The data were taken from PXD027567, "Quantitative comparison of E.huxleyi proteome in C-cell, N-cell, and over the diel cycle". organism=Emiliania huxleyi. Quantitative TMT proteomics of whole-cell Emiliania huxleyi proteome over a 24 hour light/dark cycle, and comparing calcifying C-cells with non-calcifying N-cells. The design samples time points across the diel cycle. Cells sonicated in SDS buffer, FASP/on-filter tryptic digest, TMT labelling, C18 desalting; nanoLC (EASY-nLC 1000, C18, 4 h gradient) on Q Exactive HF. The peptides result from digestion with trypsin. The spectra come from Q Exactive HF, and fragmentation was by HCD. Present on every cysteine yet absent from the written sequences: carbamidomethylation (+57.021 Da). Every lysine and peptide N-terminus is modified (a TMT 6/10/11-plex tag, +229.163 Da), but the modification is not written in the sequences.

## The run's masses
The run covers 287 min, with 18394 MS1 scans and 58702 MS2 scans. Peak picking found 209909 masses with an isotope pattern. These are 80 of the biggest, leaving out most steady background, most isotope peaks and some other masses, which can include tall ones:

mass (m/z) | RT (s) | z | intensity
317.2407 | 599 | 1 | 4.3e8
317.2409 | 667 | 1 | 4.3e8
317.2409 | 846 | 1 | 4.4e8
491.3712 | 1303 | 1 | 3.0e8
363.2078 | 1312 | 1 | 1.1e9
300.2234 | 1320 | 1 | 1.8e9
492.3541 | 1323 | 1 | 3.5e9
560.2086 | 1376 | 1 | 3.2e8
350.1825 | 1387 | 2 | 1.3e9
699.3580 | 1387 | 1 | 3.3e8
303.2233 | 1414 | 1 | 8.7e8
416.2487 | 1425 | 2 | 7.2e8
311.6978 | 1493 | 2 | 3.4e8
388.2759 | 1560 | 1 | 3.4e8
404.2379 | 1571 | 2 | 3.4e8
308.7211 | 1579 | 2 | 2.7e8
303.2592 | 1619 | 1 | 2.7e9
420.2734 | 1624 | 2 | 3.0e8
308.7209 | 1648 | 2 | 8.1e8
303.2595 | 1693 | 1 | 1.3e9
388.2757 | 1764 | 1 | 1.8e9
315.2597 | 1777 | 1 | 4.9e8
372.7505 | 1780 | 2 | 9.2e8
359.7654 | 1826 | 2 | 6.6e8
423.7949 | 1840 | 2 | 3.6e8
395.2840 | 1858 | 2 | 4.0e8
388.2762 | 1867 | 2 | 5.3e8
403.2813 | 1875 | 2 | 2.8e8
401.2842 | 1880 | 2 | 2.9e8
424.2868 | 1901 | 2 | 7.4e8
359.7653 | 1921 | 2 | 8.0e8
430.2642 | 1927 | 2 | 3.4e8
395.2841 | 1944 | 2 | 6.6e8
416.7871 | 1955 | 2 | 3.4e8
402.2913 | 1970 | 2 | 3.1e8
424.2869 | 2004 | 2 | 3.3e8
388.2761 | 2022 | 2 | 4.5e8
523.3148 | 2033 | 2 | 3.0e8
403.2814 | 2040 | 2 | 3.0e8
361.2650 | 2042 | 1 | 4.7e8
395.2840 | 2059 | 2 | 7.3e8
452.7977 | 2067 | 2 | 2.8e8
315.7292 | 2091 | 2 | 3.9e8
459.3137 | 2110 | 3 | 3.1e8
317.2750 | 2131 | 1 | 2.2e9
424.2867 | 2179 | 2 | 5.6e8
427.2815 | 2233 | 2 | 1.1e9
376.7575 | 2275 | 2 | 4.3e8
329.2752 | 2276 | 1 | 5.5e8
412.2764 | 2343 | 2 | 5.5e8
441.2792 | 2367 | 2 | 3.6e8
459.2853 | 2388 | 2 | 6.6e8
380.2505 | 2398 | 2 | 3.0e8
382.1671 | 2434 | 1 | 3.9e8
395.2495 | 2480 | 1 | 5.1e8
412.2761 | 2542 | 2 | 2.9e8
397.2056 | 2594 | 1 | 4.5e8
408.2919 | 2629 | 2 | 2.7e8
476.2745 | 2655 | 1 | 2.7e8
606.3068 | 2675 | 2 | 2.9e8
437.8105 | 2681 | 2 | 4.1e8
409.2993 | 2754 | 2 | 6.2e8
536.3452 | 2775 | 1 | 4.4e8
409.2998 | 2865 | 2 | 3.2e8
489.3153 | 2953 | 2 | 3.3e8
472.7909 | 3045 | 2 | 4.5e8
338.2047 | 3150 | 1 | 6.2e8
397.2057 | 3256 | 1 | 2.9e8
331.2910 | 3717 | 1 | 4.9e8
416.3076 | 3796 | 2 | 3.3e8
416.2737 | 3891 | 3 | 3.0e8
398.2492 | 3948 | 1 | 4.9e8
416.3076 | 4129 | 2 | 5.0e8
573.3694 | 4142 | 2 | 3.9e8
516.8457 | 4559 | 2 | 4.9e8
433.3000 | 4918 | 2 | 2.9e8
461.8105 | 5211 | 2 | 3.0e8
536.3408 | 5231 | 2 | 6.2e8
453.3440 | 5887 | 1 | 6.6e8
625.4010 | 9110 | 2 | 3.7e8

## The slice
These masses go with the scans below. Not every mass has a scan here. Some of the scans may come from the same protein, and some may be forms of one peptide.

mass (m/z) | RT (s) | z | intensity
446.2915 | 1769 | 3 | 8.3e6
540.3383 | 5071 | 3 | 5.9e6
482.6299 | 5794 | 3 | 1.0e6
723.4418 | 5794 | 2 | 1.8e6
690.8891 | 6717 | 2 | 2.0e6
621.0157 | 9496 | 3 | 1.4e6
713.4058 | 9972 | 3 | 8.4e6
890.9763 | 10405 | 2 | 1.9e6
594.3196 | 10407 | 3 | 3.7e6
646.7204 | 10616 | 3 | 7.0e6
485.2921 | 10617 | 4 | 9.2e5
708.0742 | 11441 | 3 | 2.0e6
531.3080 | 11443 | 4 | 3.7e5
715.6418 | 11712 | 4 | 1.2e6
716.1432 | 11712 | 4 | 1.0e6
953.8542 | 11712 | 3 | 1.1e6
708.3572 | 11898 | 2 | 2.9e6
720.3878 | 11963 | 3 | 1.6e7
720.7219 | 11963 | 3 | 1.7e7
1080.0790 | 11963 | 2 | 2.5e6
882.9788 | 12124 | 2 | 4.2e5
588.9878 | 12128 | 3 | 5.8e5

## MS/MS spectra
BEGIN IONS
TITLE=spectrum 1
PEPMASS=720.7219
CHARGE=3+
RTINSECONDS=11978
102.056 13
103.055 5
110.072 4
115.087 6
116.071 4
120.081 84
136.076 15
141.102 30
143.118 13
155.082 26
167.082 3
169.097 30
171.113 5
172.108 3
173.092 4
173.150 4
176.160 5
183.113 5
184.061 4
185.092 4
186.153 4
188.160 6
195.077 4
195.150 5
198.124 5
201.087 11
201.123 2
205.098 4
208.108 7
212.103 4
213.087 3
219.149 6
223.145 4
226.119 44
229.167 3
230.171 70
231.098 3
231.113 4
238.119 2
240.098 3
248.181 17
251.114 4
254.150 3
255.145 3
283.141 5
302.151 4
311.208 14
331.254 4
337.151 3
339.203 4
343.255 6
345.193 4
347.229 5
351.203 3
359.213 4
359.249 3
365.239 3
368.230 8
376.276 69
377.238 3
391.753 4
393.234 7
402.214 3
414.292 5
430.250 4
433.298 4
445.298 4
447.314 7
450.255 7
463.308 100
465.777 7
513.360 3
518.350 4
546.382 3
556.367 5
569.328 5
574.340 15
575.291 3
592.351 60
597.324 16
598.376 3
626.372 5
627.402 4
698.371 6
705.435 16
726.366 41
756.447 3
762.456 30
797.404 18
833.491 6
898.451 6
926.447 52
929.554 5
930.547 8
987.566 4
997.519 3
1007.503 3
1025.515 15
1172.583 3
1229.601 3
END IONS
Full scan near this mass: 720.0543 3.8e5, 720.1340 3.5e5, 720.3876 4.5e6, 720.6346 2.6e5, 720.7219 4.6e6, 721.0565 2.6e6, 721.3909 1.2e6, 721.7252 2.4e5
Ranked matches:
* YGFEAEVFGPAGLESK at M+1 (firm, 99%)
Protein: 3'-phosphoadenosine 5'-phosphosulfate reductase (PAPR, R1F9I6)
Ion assignments: imm. E = 102.056, imm. F = 120.081, imm. Y = 136.076, int(PA-CO) = 141.102, int(GL-CO) = 143.118, int(GP) = 155.082, int(PA) = 169.097, int(GL) = 171.113, int(EA-CO) = 173.092, int(EA) = 201.087, int(GF) = 205.098, int(GPA) = 226.119, intact tag = 230.171, int(GPAG) = 283.141, int(FGP) = 302.151, int(PAGL) = 339.203, y(1)-NH3 = 359.249, a(1) = 365.239, y(1) = 376.276, b(1) = 393.234, y(2)-H2O = 445.298, b(2) = 450.255, y(2) = 463.308, y(7)^2 = 465.777, a(3) = 569.328, y(3)-H2O = 574.340, y(3) = 592.351, b(3) = 597.324, a(4) = 698.371, y(4) = 705.435, b(4) = 726.366, y(5) = 762.456, b(5) = 797.404, y(6) = 833.491, a(6) = 898.451, b(6) = 926.447, y(7) = 930.547, y(8) = 987.566, a(7) = 997.519, b(7)-H2O = 1007.503, b(7) = 1025.515, b(8) = 1172.583, b(9) = 1229.601

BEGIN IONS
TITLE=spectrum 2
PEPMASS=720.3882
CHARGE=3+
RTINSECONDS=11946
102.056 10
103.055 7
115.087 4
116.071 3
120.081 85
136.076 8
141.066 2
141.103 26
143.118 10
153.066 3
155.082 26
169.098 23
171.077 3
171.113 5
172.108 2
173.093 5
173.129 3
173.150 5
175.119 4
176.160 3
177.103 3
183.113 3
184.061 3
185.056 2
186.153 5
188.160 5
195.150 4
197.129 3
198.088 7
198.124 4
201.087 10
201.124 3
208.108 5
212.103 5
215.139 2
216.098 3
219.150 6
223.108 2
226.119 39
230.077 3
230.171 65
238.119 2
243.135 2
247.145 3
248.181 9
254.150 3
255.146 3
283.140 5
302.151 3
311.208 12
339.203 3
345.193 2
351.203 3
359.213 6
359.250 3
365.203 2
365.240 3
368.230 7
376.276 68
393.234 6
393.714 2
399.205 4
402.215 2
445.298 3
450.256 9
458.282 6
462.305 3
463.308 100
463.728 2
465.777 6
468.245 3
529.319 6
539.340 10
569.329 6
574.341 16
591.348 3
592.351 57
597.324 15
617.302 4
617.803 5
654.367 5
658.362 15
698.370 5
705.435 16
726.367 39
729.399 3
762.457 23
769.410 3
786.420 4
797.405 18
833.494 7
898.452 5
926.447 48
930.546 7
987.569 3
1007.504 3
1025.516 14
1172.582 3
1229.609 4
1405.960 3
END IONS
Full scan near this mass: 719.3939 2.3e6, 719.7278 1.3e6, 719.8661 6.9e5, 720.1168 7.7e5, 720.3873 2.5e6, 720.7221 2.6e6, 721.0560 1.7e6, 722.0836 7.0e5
Ranked matches:
* YGFEAEVFGPAGLESK (firm, 99%)
Protein: 3'-phosphoadenosine 5'-phosphosulfate reductase (PAPR, R1F9I6)
Ion assignments: imm. E = 102.056, imm. F = 120.081, imm. Y = 136.076, int(PA-CO) = 141.103, int(GL-CO) = 143.118, int(GP) = 155.082, int(PA) = 169.098, int(GL) = 171.113, int(EA-CO) = 173.093, int(EA) = 201.087, int(LE-CO) = 215.139, int(VF-CO) = 219.150, int(GPA) = 226.119, intact tag = 230.171, int(LE) = 243.135, int(VF) = 247.145, int(GPAG) = 283.140, int(FGP) = 302.151, int(PAGL) = 339.203, y(1)-NH3 = 359.250, a(1) = 365.240, y(1) = 376.276, b(1) = 393.234, y(2)-H2O = 445.298, b(2) = 450.256, y(2) = 463.308, y(7)^2 = 465.777, int(PAGLE) = 468.245, a(3) = 569.329, y(3)-H2O = 574.341, y(3) = 592.351, b(3) = 597.324, a(4) = 698.370, y(4) = 705.435, b(4) = 726.367, y(5) = 762.457, a(5) = 769.410, b(5) = 797.405, y(6) = 833.494, a(6) = 898.452, b(6) = 926.447, y(7) = 930.546, y(8) = 987.569, b(7)-H2O = 1007.504, b(7) = 1025.516, b(8) = 1172.582, b(9) = 1229.609

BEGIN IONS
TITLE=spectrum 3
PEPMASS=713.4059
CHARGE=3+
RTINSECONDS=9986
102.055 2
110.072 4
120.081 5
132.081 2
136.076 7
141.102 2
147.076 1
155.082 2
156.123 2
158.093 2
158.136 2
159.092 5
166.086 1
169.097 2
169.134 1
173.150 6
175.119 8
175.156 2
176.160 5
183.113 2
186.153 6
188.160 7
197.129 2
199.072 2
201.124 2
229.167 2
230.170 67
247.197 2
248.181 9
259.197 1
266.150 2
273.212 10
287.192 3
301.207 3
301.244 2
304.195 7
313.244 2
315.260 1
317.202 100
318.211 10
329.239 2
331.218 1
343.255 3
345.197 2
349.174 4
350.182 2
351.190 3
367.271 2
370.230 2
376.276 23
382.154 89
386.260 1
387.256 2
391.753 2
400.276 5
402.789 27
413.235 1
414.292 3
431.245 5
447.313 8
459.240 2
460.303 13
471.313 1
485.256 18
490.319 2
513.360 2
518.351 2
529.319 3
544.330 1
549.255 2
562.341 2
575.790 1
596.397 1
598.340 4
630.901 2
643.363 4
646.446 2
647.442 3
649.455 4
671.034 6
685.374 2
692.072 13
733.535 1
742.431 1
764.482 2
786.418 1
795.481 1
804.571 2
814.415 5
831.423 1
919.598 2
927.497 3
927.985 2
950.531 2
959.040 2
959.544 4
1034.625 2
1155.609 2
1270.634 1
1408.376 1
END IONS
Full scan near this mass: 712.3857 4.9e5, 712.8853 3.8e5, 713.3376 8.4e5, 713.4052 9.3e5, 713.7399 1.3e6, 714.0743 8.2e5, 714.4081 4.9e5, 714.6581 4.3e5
Ranked matches:
* GM(ox)DISELIDDAKK (good, 85%)
* something unlisted (speculative, 15%)
Protein: 3'-phosphoadenosine 5'-phosphosulfate reductase (PAPR, R1F9I6)
Ion assignments: imm. E = 102.055, intact tag = 230.170, a(1) = 259.197, b(1) = 287.192, y(2)^2 = 367.271, b(2)-CH4SO = 370.230, y(1) = 376.276, y(3)^2 = 402.789, y(4)^2 = 460.303, b(3)-CH4SO = 485.256, b(3) = 549.255, b(4)-CH4SO = 598.340, y(7)^2 = 630.901, b(5)-CH4SO = 685.374, precursor-CH4SO^3 = 692.072, y(2) = 733.535, y(10)^2 = 795.481, y(3) = 804.571, b(6)-CH4SO = 814.415, y(4) = 919.598, b(7)-CH4SO = 927.497, y(5) = 1034.625, b(9)-CH4SO = 1155.609, b(10)-CH4SO = 1270.634

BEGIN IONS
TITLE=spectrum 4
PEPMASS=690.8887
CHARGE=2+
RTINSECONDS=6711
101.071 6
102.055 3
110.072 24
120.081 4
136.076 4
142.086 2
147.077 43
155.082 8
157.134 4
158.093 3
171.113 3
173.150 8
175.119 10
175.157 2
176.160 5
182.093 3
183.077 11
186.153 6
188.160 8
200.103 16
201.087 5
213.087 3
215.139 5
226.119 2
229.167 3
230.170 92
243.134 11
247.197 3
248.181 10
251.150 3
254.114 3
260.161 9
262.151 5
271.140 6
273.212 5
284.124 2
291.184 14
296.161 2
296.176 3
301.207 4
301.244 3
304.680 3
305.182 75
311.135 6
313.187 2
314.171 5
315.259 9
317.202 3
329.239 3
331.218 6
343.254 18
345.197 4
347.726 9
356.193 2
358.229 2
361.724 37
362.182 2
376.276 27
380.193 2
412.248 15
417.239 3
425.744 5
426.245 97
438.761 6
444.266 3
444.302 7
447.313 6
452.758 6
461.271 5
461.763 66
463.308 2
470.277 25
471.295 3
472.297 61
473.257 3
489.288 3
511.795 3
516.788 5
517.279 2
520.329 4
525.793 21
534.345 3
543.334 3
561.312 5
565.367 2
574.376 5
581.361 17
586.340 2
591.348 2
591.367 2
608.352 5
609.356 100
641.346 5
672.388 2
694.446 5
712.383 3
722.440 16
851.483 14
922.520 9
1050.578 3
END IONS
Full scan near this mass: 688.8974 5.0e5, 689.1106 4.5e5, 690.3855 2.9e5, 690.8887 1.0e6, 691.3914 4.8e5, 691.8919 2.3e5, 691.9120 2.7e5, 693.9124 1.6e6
Ranked matches:
* LEHLEAQAIQ (firm, 99%)
Protein: 3'-phosphoadenosine 5'-phosphosulfate reductase (PAPR, R1F9I6)
Ion assignments: imm. Q = 101.071, imm. E = 102.055, imm. H = 110.072, y(1) = 147.077, int(EA-H2O) = 183.077, int(AQ) = 200.103, int(EA) = 201.087, intact tag = 230.170, y(2)-NH3 = 243.134, int(HL) = 251.150, y(2) = 260.161, int(AQA) = 271.140, y(3)-H2O = 313.187, y(3)-NH3 = 314.171, a(1) = 315.259, b(1) = 343.254, int(EHL-H2O) = 362.182, int(EHL) = 380.193, b(5)-H2O^2 = 417.239, b(5)^2 = 426.245, a(2) = 444.302, b(6)-H2O^2 = 452.758, b(6)^2 = 461.763, b(2) = 472.297, b(7)-H2O^2 = 516.788, b(7)-NH3^2 = 517.279, b(7)^2 = 525.793, b(8)^2 = 561.312, a(3) = 581.361, b(3)-H2O = 591.348, b(3) = 609.356, a(4) = 694.446, b(4) = 722.440, b(5) = 851.483, b(6) = 922.520, b(7) = 1050.578

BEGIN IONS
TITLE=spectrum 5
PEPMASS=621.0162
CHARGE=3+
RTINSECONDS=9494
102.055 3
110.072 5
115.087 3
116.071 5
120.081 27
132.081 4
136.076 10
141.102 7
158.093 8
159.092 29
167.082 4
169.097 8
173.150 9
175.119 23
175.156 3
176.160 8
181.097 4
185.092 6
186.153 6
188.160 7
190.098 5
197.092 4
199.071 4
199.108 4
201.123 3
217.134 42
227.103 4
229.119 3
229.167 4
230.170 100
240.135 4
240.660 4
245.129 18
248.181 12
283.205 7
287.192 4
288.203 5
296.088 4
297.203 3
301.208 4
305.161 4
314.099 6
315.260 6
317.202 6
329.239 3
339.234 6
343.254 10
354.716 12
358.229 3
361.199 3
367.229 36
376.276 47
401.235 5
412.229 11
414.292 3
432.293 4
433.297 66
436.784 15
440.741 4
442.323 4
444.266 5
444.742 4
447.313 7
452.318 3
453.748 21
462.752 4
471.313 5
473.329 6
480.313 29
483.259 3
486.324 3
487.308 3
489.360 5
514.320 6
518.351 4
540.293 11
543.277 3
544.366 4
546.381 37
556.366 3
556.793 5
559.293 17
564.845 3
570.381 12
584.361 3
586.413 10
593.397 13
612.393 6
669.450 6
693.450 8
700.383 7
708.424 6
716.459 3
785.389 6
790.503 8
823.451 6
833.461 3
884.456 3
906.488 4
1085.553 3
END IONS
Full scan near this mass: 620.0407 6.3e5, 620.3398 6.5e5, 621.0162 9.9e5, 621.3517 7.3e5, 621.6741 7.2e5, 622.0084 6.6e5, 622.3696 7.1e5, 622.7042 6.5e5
Ranked matches:
* HLLDDTM(ox)PFLGK (firm, 99%)
Protein: 3'-phosphoadenosine 5'-phosphosulfate reductase (PAPR, R1F9I6)
Ion assignments: imm. H = 110.072, imm. F = 120.081, intact tag = 230.170, b(2)^2 = 240.660, b(3)^2 = 297.203, a(1) = 339.234, b(4)^2 = 354.716, b(1) = 367.229, y(1) = 376.276, b(5)^2 = 412.229, y(2) = 433.297, a(2) = 452.318, b(6)-H2O^2 = 453.748, b(6)^2 = 462.752, b(2) = 480.313, y(3) = 546.381, b(3) = 593.397, y(4) = 693.450, b(4) = 708.424, y(5) = 790.503, b(5) = 823.451, b(6)-H2O = 906.488

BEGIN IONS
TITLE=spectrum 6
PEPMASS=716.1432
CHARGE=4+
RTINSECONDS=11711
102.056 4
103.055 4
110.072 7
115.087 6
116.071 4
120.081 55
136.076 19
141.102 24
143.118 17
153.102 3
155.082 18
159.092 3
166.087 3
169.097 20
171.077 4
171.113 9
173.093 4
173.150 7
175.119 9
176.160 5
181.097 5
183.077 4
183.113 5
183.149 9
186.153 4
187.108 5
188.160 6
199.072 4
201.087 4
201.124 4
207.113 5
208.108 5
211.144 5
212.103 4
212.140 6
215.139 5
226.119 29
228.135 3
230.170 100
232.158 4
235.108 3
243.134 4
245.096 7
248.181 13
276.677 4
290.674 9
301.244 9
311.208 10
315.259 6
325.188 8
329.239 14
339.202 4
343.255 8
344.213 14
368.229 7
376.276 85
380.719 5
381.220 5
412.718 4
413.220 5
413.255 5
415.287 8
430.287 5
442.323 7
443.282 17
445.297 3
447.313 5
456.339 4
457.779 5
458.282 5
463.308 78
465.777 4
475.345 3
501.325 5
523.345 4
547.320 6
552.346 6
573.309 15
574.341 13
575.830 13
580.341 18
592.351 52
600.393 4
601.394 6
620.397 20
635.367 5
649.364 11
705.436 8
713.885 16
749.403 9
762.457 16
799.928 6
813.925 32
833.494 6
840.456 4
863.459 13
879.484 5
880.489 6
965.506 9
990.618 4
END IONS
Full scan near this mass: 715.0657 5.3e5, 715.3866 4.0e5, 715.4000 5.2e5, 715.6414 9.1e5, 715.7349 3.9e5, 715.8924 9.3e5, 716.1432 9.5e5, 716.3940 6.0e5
Ranked matches:
* VEDKYGFEAEVFGPAGLESK at M+2 (firm, 99%)
Protein: 3'-phosphoadenosine 5'-phosphosulfate reductase (PAPR, R1F9I6)
Ion assignments: imm. E = 102.056, imm. F = 120.081, imm. Y = 136.076, int(PA-CO) = 141.102, int(GL-CO) = 143.118, int(GP) = 155.082, int(PA) = 169.097, int(GL) = 171.113, int(EA-CO) = 173.093, int(EA-H2O) = 183.077, int(EA) = 201.087, int(LE-CO) = 215.139, int(GPA) = 226.119, intact tag = 230.170, y(2)^2 = 232.158, int(LE) = 243.134, a(1) = 301.244, b(1) = 329.239, int(PAGL) = 339.202, y(4)-H2O^2 = 344.213, y(1) = 376.276, a(2) = 430.287, y(2)-H2O = 445.297, b(2) = 458.282, y(2) = 463.308, y(7)^2 = 465.777, b(5)^2 = 547.320, b(3) = 573.309, y(3)-H2O = 574.341, b(6)^2 = 575.830, y(3) = 592.351, b(7)^2 = 649.364, y(4) = 705.436, b(8)^2 = 713.885, b(9)^2 = 749.403, y(5) = 762.457, b(10)^2 = 813.925, y(6) = 833.494, b(11)^2 = 863.459, b(13)^2 = 965.506

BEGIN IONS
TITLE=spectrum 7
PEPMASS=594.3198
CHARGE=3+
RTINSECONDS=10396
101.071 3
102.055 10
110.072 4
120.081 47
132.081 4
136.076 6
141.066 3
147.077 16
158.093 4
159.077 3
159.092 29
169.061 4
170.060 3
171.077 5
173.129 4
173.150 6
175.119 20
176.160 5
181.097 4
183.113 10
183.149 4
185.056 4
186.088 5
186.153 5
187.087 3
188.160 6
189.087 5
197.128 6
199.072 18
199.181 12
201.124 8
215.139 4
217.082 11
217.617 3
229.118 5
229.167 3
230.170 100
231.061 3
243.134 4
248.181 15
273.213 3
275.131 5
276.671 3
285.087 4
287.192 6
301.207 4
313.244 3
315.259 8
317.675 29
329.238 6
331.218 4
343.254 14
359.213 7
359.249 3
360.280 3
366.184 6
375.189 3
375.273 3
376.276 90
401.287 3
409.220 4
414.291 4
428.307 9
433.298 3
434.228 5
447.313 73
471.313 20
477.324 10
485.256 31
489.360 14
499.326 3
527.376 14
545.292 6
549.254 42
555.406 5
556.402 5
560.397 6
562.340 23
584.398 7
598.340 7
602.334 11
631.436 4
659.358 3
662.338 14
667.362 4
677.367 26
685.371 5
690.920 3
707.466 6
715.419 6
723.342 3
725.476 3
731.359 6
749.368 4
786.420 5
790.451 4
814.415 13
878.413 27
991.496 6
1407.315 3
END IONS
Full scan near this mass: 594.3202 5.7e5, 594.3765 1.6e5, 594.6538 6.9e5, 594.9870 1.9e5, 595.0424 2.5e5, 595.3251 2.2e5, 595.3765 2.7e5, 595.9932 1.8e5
Relative to scan 3, this peptide measures about 357.26 Da lighter. Recurring here: that scan's b(1), b(3) and y(1). Moved by the same mass: scan 3's y(3) to 447.313 (y(2) here), y(4) to 562.340 (y(3) here), y(5) to 677.367 (y(4) here).
Ranked matches:
* GM(ox)DISELIDDAK (firm, 99%)
Protein: 3'-phosphoadenosine 5'-phosphosulfate reductase (PAPR, R1F9I6)
Ion assignments: imm. E = 102.055, intact tag = 230.170, b(1) = 287.192, y(1)-NH3 = 359.249, y(1) = 376.276, b(2) = 434.228, y(2) = 447.313, b(3)-CH4SO = 485.256, b(3) = 549.254, y(3) = 562.340, b(4)-CH4SO = 598.340, y(4)-H2O = 659.358, b(4) = 662.338, y(4) = 677.367, b(5)-CH4SO = 685.371, b(5)-H2O = 731.359, b(5) = 749.368, y(5) = 790.451, b(6)-CH4SO = 814.415, b(6) = 878.413, b(7) = 991.496

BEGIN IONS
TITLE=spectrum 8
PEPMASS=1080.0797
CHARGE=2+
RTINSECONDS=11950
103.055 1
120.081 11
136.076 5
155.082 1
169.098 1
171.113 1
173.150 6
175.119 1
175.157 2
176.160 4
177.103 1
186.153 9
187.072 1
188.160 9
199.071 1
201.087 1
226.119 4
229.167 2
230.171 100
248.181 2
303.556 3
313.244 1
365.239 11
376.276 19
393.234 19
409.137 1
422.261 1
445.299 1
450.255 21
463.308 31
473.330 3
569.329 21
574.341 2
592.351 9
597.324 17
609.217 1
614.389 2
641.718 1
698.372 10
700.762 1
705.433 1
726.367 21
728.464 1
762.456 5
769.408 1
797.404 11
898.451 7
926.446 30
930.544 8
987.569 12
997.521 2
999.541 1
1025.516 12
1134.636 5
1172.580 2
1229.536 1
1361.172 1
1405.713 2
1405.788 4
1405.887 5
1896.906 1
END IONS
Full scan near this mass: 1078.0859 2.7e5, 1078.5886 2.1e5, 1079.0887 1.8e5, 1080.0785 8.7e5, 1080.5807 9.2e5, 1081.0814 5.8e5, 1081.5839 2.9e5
The same neutral mass as scan 2, at another charge and at about the same time. The peaks in common include that scan's b(8), y(1), y(2), y(3), y(4), y(5), y(7) and y(8).
Ranked matches:
* YGFEAEVFGPAGLESK (firm, 99%)
Protein: 3'-phosphoadenosine 5'-phosphosulfate reductase (PAPR, R1F9I6)
Ion assignments: imm. F = 120.081, imm. Y = 136.076, int(GP) = 155.082, int(PA) = 169.098, int(GL) = 171.113, int(EA) = 201.087, int(GPA) = 226.119, intact tag = 230.171, a(1) = 365.239, y(1) = 376.276, b(1) = 393.234, a(2) = 422.261, y(2)-H2O = 445.299, b(2) = 450.255, y(2) = 463.308, a(3) = 569.329, y(3)-H2O = 574.341, y(3) = 592.351, b(3) = 597.324, a(4) = 698.372, y(4) = 705.433, b(4) = 726.367, y(5) = 762.456, a(5) = 769.408, b(5) = 797.404, a(6) = 898.451, b(6) = 926.446, y(7) = 930.544, y(8) = 987.569, a(7) = 997.521, b(7) = 1025.516, y(9) = 1134.636, b(8) = 1172.580

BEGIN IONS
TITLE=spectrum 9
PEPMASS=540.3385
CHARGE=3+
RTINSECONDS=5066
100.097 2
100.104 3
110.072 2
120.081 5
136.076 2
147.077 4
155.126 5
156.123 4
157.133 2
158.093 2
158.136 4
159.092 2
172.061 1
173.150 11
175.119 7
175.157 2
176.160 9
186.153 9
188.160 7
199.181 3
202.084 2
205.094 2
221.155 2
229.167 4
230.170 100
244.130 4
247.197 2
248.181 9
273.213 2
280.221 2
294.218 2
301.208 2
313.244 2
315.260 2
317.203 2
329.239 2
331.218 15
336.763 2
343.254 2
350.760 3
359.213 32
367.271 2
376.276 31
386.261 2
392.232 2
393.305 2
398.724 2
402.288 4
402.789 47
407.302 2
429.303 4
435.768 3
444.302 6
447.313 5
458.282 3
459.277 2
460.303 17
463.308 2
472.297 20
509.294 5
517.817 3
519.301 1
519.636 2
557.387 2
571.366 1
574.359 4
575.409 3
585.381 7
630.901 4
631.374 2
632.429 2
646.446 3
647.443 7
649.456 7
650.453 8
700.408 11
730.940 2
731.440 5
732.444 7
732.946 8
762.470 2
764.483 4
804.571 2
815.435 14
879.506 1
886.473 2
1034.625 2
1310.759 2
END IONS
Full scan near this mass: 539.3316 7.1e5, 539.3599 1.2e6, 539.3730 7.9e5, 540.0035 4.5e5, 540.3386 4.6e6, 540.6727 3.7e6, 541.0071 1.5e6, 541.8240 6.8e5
Relative to scan 3, this peptide measures about 519.20 Da lighter. Shared peaks include scan 3's y(1), y(2)^2, y(3), y(3)^2, y(4)^2, y(5) and y(7)^2.
Ranked matches:
* ELIDDAKK (firm, 99%)
Protein: 3'-phosphoadenosine 5'-phosphosulfate reductase (PAPR, R1F9I6)
Ion assignments: intact tag = 230.170, a(1) = 331.218, b(1) = 359.213, y(2)^2 = 367.271, y(1) = 376.276, y(3)^2 = 402.789, int(AK) = 429.303, a(2) = 444.302, y(4)^2 = 460.303, b(2) = 472.297, y(5)^2 = 517.817, a(3) = 557.387, y(6)^2 = 574.359, b(3) = 585.381, y(7)^2 = 630.901, b(4) = 700.408, y(3) = 804.571, b(5) = 815.435, b(6) = 886.473, y(5) = 1034.625

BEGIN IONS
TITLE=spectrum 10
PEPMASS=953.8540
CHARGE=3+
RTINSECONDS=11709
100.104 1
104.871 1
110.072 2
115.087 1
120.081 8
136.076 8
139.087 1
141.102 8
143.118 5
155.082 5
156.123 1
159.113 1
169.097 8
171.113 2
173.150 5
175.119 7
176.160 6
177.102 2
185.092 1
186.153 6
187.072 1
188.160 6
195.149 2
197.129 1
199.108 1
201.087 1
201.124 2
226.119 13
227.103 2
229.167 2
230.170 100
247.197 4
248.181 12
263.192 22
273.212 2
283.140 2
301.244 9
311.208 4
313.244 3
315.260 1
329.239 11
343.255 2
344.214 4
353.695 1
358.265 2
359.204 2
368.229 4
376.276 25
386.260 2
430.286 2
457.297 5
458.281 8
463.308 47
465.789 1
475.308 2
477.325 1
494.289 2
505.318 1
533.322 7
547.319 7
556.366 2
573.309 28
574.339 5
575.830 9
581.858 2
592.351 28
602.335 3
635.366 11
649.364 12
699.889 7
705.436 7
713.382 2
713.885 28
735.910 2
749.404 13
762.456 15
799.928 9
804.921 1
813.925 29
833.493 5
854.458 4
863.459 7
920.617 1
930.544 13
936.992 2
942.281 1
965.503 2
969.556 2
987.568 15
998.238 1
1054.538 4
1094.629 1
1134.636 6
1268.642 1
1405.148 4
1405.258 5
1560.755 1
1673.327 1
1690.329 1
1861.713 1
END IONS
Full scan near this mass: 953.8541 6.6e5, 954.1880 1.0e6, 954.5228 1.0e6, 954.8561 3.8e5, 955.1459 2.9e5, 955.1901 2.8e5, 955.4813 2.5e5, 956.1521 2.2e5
Against scan 8, the neutral mass is about 700.40 Da heavier. The peaks in common include scan 8's y(1), y(2), y(3), y(4), y(5), y(7), y(8) and y(9).
Ranked matches:
* VEDKYGFEAEVFGPAGLESK (firm, 99%)
Protein: 3'-phosphoadenosine 5'-phosphosulfate reductase (PAPR, R1F9I6)
Ion assignments: imm. F = 120.081, imm. Y = 136.076, int(PA-CO) = 141.102, int(GL-CO) = 143.118, int(GP) = 155.082, int(PA) = 169.097, int(GL) = 171.113, int(EA) = 201.087, int(GPA) = 226.119, intact tag = 230.170, int(GPAG) = 283.140, a(1) = 301.244, b(1) = 329.239, y(4)-H2O^2 = 344.214, y(1)-H2O = 358.265, y(1) = 376.276, a(2) = 430.286, b(2) = 458.281, y(2) = 463.308, b(4)^2 = 465.789, y(8)^2 = 494.289, b(5)^2 = 547.319, b(3) = 573.309, y(3)-H2O = 574.339, b(6)^2 = 575.830, y(3) = 592.351, int(EDK) = 602.335, b(7)^2 = 649.364, y(4) = 705.436, b(8)^2 = 713.885, b(9)^2 = 749.404, y(5) = 762.456, b(10)-H2O^2 = 804.921, b(10)^2 = 813.925, y(6) = 833.493, b(11)-H2O^2 = 854.458, b(11)^2 = 863.459, y(7) = 930.544, b(12)^2 = 936.992, b(13)^2 = 965.503, y(8)-H2O = 969.556, y(8) = 987.568, y(9) = 1134.636

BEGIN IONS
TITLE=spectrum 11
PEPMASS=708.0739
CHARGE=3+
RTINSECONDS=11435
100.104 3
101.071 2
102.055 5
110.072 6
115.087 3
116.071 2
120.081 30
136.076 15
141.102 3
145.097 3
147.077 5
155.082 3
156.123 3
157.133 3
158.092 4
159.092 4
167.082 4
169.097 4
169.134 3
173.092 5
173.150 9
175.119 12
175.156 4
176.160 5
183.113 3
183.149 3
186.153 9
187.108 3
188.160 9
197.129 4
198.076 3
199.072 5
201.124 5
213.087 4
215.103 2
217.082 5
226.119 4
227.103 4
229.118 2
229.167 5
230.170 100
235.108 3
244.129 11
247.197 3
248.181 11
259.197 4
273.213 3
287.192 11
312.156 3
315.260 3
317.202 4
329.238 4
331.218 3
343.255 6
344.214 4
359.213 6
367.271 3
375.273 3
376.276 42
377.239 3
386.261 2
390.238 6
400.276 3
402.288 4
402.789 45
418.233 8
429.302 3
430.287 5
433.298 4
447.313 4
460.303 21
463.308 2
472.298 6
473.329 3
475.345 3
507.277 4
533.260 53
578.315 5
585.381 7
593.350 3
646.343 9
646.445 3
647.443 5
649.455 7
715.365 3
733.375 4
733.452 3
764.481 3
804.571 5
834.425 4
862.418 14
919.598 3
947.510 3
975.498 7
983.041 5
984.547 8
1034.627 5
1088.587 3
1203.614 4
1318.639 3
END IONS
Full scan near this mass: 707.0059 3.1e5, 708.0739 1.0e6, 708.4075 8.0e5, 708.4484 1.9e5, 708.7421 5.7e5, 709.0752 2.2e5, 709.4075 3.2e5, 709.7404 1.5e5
Against scan 3, this peptide measures about 16.00 Da lighter. Recurring here: that scan's b(1), y(1), y(2)^2, y(3), y(3)^2, y(4), y(4)^2 and y(5). Shifted by that mass: that scan's b(3) to 533.260.
Ranked matches:
* GMDISELIDDAKK (firm, 99%)
Protein: 3'-phosphoadenosine 5'-phosphosulfate reductase (PAPR, R1F9I6)
Ion assignments: imm. E = 102.055, intact tag = 230.170, a(1) = 259.197, b(1) = 287.192, y(2)^2 = 367.271, y(1) = 376.276, a(2) = 390.238, y(3)^2 = 402.789, b(2) = 418.233, y(4)^2 = 460.303, b(3) = 533.260, b(4) = 646.343, b(5)-H2O = 715.365, b(5) = 733.375, y(3) = 804.571, a(6) = 834.425, b(6) = 862.418, y(4) = 919.598, a(7) = 947.510, b(7) = 975.498, y(5) = 1034.627, b(8) = 1088.587, b(9) = 1203.614, b(10) = 1318.639

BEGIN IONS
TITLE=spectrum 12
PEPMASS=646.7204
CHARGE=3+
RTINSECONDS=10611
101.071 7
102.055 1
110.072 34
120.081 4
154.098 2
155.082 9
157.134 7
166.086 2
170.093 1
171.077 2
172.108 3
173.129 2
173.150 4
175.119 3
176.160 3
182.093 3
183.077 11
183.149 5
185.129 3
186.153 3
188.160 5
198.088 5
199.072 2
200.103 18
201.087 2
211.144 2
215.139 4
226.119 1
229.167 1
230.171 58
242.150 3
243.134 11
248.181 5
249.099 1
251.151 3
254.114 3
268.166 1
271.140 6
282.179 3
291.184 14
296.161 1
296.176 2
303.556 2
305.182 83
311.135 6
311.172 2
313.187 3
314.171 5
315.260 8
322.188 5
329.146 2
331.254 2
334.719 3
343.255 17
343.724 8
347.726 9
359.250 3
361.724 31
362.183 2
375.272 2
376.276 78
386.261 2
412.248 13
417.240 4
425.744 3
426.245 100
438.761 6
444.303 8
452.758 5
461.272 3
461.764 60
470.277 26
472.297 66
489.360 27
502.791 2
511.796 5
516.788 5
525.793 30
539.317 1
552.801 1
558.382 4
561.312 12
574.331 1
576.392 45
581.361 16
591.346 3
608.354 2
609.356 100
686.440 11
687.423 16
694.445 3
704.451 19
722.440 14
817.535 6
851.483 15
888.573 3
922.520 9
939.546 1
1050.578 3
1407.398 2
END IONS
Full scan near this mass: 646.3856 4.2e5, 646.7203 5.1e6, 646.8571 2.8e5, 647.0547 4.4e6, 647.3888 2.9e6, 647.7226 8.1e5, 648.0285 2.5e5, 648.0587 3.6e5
Relative to scan 4, the neutral mass is about 557.38 Da heavier. The peaks in common include scan 4's b(4), b(5), b(5)^2, b(6), b(6)^2, b(7), b(7)^2 and b(8)^2. Shifted by that mass: scan 4's y(1) to 704.451 (y(4) here), y(2) to 817.535 (y(5) here).
Ranked matches:
* LEHLEAQAIQSLK (firm, 99%)
Protein: 3'-phosphoadenosine 5'-phosphosulfate reductase (PAPR, R1F9I6)
Ion assignments: imm. Q = 101.071, imm. E = 102.055, imm. H = 110.072, int(AI-CO) = 157.134, int(AQ-CO) = 172.108, int(EA-H2O) = 183.077, int(AI) = 185.129, int(AQ) = 200.103, int(EA) = 201.087, int(LE-CO) = 215.139, intact tag = 230.171, int(IQ) = 242.150, int(LE) = 243.134, int(HL) = 251.151, int(AQA) = 271.140, int(LEA-H2O) = 296.161, b(3)-H2O^2 = 296.176, b(3)^2 = 305.182, int(EAQ-H2O) = 311.135, int(QAI) = 313.187, int(LEA) = 314.171, a(1) = 315.260, int(EAQ) = 329.146, b(1) = 343.255, y(4)-H2O^2 = 343.724, y(1)-NH3 = 359.250, b(4)^2 = 361.724, y(1) = 376.276, b(5)-H2O^2 = 417.240, b(5)^2 = 426.245, a(2) = 444.303, b(6)-H2O^2 = 452.758, b(6)^2 = 461.764, b(2) = 472.297, y(2) = 489.360, b(7)-H2O^2 = 516.788, b(7)^2 = 525.793, b(8)-NH3^2 = 552.801, y(3)-H2O = 558.382, b(8)^2 = 561.312, y(3) = 576.392, a(3) = 581.361, b(3)-H2O = 591.346, b(3) = 609.356, y(4)-H2O = 686.440, y(4)-NH3 = 687.423, a(4) = 694.445, y(4) = 704.451, b(4) = 722.440, y(5) = 817.535, b(5) = 851.483, y(6) = 888.573, b(6) = 922.520, b(7) = 1050.578

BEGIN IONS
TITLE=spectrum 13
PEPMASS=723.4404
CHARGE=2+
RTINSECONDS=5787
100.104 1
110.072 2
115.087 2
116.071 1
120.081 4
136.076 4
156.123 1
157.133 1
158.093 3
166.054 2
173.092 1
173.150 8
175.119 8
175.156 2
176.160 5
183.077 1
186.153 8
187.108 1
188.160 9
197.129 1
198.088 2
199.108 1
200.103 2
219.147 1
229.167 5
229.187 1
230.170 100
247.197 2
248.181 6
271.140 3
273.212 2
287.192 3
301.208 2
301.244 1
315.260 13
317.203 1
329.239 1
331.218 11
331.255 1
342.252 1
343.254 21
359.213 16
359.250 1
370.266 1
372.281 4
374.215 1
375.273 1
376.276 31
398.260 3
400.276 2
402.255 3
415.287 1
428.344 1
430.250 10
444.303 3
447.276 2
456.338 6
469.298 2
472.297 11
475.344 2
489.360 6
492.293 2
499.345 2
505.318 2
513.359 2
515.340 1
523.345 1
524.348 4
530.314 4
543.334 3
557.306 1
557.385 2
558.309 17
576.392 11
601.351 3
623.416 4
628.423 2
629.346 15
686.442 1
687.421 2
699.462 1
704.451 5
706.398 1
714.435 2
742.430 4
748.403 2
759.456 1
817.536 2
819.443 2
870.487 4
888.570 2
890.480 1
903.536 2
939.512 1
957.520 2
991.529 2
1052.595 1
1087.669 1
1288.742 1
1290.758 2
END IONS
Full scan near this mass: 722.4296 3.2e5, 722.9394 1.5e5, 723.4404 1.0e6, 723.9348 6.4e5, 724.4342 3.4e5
Compared with scan 12, this peptide measures about 492.27 Da lighter. Recurring here: that scan's y(1), y(2), y(3), y(4), y(5) and y(6). Shifted by that mass: scan 12's b(5) to 359.213 (b(1) here), b(6) to 430.250 (b(2) here), b(7) to 558.309 (b(3) here).
Ranked matches:
* EAQAIQSLK (firm, 99%)
Protein: 3'-phosphoadenosine 5'-phosphosulfate reductase (PAPR, R1F9I6)
Ion assignments: intact tag = 230.170, int(AQA) = 271.140, a(1) = 331.218, b(1) = 359.213, y(1)-NH3 = 359.250, y(1) = 376.276, a(2) = 402.255, b(2) = 430.250, y(2) = 489.360, a(3) = 530.314, b(3) = 558.309, y(3) = 576.392, a(4) = 601.351, b(4) = 629.346, y(4)-H2O = 686.442, y(4)-NH3 = 687.421, y(4) = 704.451, precursor-H2O^2 = 714.435, b(5) = 742.430, y(5) = 817.536, b(6) = 870.487, y(6) = 888.570, b(7)-H2O = 939.512, b(7) = 957.520, b(8)-H2O = 1052.595, y(8) = 1087.669

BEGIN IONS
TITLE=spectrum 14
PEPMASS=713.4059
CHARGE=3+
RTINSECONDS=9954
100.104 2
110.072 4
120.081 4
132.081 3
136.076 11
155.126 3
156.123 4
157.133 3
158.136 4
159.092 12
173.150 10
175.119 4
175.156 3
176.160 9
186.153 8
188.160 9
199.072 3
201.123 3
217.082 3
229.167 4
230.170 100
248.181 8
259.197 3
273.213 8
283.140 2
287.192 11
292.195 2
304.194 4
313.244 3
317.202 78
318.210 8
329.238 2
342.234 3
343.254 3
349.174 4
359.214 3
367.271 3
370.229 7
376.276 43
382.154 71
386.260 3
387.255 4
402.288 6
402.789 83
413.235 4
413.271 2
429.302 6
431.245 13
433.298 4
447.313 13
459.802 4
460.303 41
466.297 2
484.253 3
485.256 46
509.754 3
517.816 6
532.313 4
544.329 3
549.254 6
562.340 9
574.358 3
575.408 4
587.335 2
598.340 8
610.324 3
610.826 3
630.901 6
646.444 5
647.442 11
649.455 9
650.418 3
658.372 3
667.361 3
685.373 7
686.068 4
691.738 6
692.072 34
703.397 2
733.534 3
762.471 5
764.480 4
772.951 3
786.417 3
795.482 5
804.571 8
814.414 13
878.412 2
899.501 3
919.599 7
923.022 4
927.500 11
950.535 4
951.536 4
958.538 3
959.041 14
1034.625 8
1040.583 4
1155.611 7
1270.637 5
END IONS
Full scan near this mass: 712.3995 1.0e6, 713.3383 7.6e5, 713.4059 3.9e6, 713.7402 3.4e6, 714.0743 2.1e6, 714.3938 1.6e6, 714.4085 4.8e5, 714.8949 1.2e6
The same precursor as scan 3. Recurring here: scan 3's y(2)^2, y(3), y(3)^2, y(4), y(4)^2, y(5), y(7)^2 and y(10)^2.
Ranked matches:
* GM(ox)DISELIDDAKK (firm, 99%)
Protein: 3'-phosphoadenosine 5'-phosphosulfate reductase (PAPR, R1F9I6)
Ion assignments: intact tag = 230.170, a(1) = 259.197, b(1) = 287.192, y(2)^2 = 367.271, b(2)-CH4SO = 370.229, y(1) = 376.276, y(3)^2 = 402.789, y(4)^2 = 460.303, b(3)-CH4SO = 485.256, y(5)^2 = 517.816, int(DAK) = 544.329, b(3) = 549.254, y(6)^2 = 574.358, b(4)-CH4SO = 598.340, y(7)^2 = 630.901, b(5)-CH4SO = 685.373, precursor-CH4SO^3 = 692.072, y(2) = 733.534, y(10)^2 = 795.482, y(3) = 804.571, b(6)-CH4SO = 814.414, b(6) = 878.412, y(4) = 919.599, b(7)-CH4SO = 927.500, y(5) = 1034.625, b(8)-CH4SO = 1040.583, b(9)-CH4SO = 1155.611, b(10)-CH4SO = 1270.637

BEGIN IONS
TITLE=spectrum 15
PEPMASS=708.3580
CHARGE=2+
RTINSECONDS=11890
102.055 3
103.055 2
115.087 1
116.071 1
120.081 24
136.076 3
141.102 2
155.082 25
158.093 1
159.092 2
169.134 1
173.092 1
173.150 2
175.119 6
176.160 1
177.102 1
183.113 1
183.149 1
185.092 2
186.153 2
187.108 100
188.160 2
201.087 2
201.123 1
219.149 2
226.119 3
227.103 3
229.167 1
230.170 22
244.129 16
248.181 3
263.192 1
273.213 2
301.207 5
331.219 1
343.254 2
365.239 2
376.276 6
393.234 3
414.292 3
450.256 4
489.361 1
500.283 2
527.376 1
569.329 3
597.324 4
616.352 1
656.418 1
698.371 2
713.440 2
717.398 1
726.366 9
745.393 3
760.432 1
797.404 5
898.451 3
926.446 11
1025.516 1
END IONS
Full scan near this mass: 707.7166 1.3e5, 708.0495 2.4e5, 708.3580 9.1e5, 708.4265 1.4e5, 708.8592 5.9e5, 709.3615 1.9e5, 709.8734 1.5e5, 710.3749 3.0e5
Relative to scan 2, the neutral mass is about 743.44 Da lighter. Shared peaks include that scan's b(1), b(2), b(3), b(4), b(5), b(6) and b(7). Shifted by that mass: scan 2's y(7) to 187.108 (y(2) here), y(8) to 244.129 (y(3) here).
Ranked matches:
* YGFEAEVFGPA (firm, 99%)
Protein: 3'-phosphoadenosine 5'-phosphosulfate reductase (PAPR, R1F9I6)
Ion assignments: imm. E = 102.055, imm. F = 120.081, imm. Y = 136.076, int(GP) = 155.082, int(EA-CO) = 173.092, y(2) = 187.108, int(EA) = 201.087, y(3)-H2O = 226.119, intact tag = 230.170, y(3) = 244.129, a(1) = 365.239, b(1) = 393.234, b(2) = 450.256, a(3) = 569.329, b(3) = 597.324, a(4) = 698.371, b(4) = 726.366, b(5) = 797.404, a(6) = 898.451, b(6) = 926.446, b(7) = 1025.516

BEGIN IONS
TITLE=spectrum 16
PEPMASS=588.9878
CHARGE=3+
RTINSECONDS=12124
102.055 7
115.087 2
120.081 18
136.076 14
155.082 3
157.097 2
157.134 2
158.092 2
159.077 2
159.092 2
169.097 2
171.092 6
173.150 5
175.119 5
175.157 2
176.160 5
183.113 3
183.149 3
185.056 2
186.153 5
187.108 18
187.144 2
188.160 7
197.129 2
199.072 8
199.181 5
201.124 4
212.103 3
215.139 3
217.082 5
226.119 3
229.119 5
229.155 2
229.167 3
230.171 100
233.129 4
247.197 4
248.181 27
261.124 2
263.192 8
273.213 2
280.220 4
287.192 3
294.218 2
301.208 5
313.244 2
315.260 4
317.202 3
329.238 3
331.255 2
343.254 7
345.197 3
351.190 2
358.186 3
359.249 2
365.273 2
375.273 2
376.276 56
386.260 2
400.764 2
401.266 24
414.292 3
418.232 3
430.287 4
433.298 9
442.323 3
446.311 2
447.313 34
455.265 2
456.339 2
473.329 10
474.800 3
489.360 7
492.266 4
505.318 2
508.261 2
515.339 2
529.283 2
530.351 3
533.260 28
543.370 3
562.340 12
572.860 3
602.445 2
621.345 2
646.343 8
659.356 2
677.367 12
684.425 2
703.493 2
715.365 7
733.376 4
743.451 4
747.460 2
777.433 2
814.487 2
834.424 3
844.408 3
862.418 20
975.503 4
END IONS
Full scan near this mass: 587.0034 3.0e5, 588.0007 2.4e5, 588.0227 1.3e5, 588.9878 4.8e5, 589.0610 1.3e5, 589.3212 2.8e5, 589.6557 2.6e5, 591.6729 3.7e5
Against scan 7, the neutral mass is about 16.00 Da lighter. The peaks in common include scan 7's b(1), y(1), y(2), y(3) and y(4). Shifted by that mass: scan 7's b(2) to 418.232, b(3) to 533.260, b(4) to 646.343, b(5) to 733.376, b(6) to 862.418.
Ranked matches:
* GMDISELIDDAK (firm, 99%)
Protein: 3'-phosphoadenosine 5'-phosphosulfate reductase (PAPR, R1F9I6)
Ion assignments: imm. E = 102.055, intact tag = 230.171, b(1) = 287.192, y(1)-NH3 = 359.249, y(1) = 376.276, b(2) = 418.232, y(2)-NH3 = 430.287, y(2) = 447.313, b(3) = 533.260, y(3) = 562.340, b(4) = 646.343, y(4)-H2O = 659.356, y(4) = 677.367, b(5)-H2O = 715.365, b(5) = 733.376, a(6) = 834.424, b(6)-H2O = 844.408, b(6) = 862.418, b(7) = 975.503

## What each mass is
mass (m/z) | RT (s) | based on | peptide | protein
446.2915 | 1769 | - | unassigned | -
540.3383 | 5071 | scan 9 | ELIDDAKK | PAPR
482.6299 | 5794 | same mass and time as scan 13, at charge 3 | EAQAIQSLK | PAPR
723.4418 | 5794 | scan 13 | EAQAIQSLK | PAPR
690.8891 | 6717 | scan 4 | LEHLEAQAIQ | PAPR
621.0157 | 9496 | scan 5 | HLLDDTM(ox)PFLGK | PAPR
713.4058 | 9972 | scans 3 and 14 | GM(ox)DISELIDDAKK | PAPR
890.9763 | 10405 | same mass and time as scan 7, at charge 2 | GM(ox)DISELIDDAK | PAPR
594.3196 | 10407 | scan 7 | GM(ox)DISELIDDAK | PAPR
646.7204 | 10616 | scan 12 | LEHLEAQAIQSLK | PAPR
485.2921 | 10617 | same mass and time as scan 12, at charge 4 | LEHLEAQAIQSLK | PAPR
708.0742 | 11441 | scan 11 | GMDISELIDDAKK | PAPR
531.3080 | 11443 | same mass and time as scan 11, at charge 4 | GMDISELIDDAKK | PAPR
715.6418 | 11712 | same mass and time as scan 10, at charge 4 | VEDKYGFEAEVFGPAGLESK | PAPR
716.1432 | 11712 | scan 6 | VEDKYGFEAEVFGPAGLESK at M+2 | PAPR
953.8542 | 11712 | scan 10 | VEDKYGFEAEVFGPAGLESK | PAPR
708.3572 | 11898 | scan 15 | YGFEAEVFGPA | PAPR
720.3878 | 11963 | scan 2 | YGFEAEVFGPAGLESK | PAPR
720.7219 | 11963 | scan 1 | YGFEAEVFGPAGLESK at M+1 | PAPR
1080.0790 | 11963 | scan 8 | YGFEAEVFGPAGLESK | PAPR
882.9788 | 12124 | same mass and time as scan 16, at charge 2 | GMDISELIDDAK | PAPR
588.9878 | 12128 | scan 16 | GMDISELIDDAK | PAPR

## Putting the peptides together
- Scans 1, 2, 3, 4, 5, 6, 7, 8, 9, 10, 11, 12, 13, 14, 15 and 16: 10 peptides of 3'-phosphoadenosine 5'-phosphosulfate reductase (PAPR, R1F9I6). These scans cover residues 36-48, 51-63 and 109-140 of its 449 residues.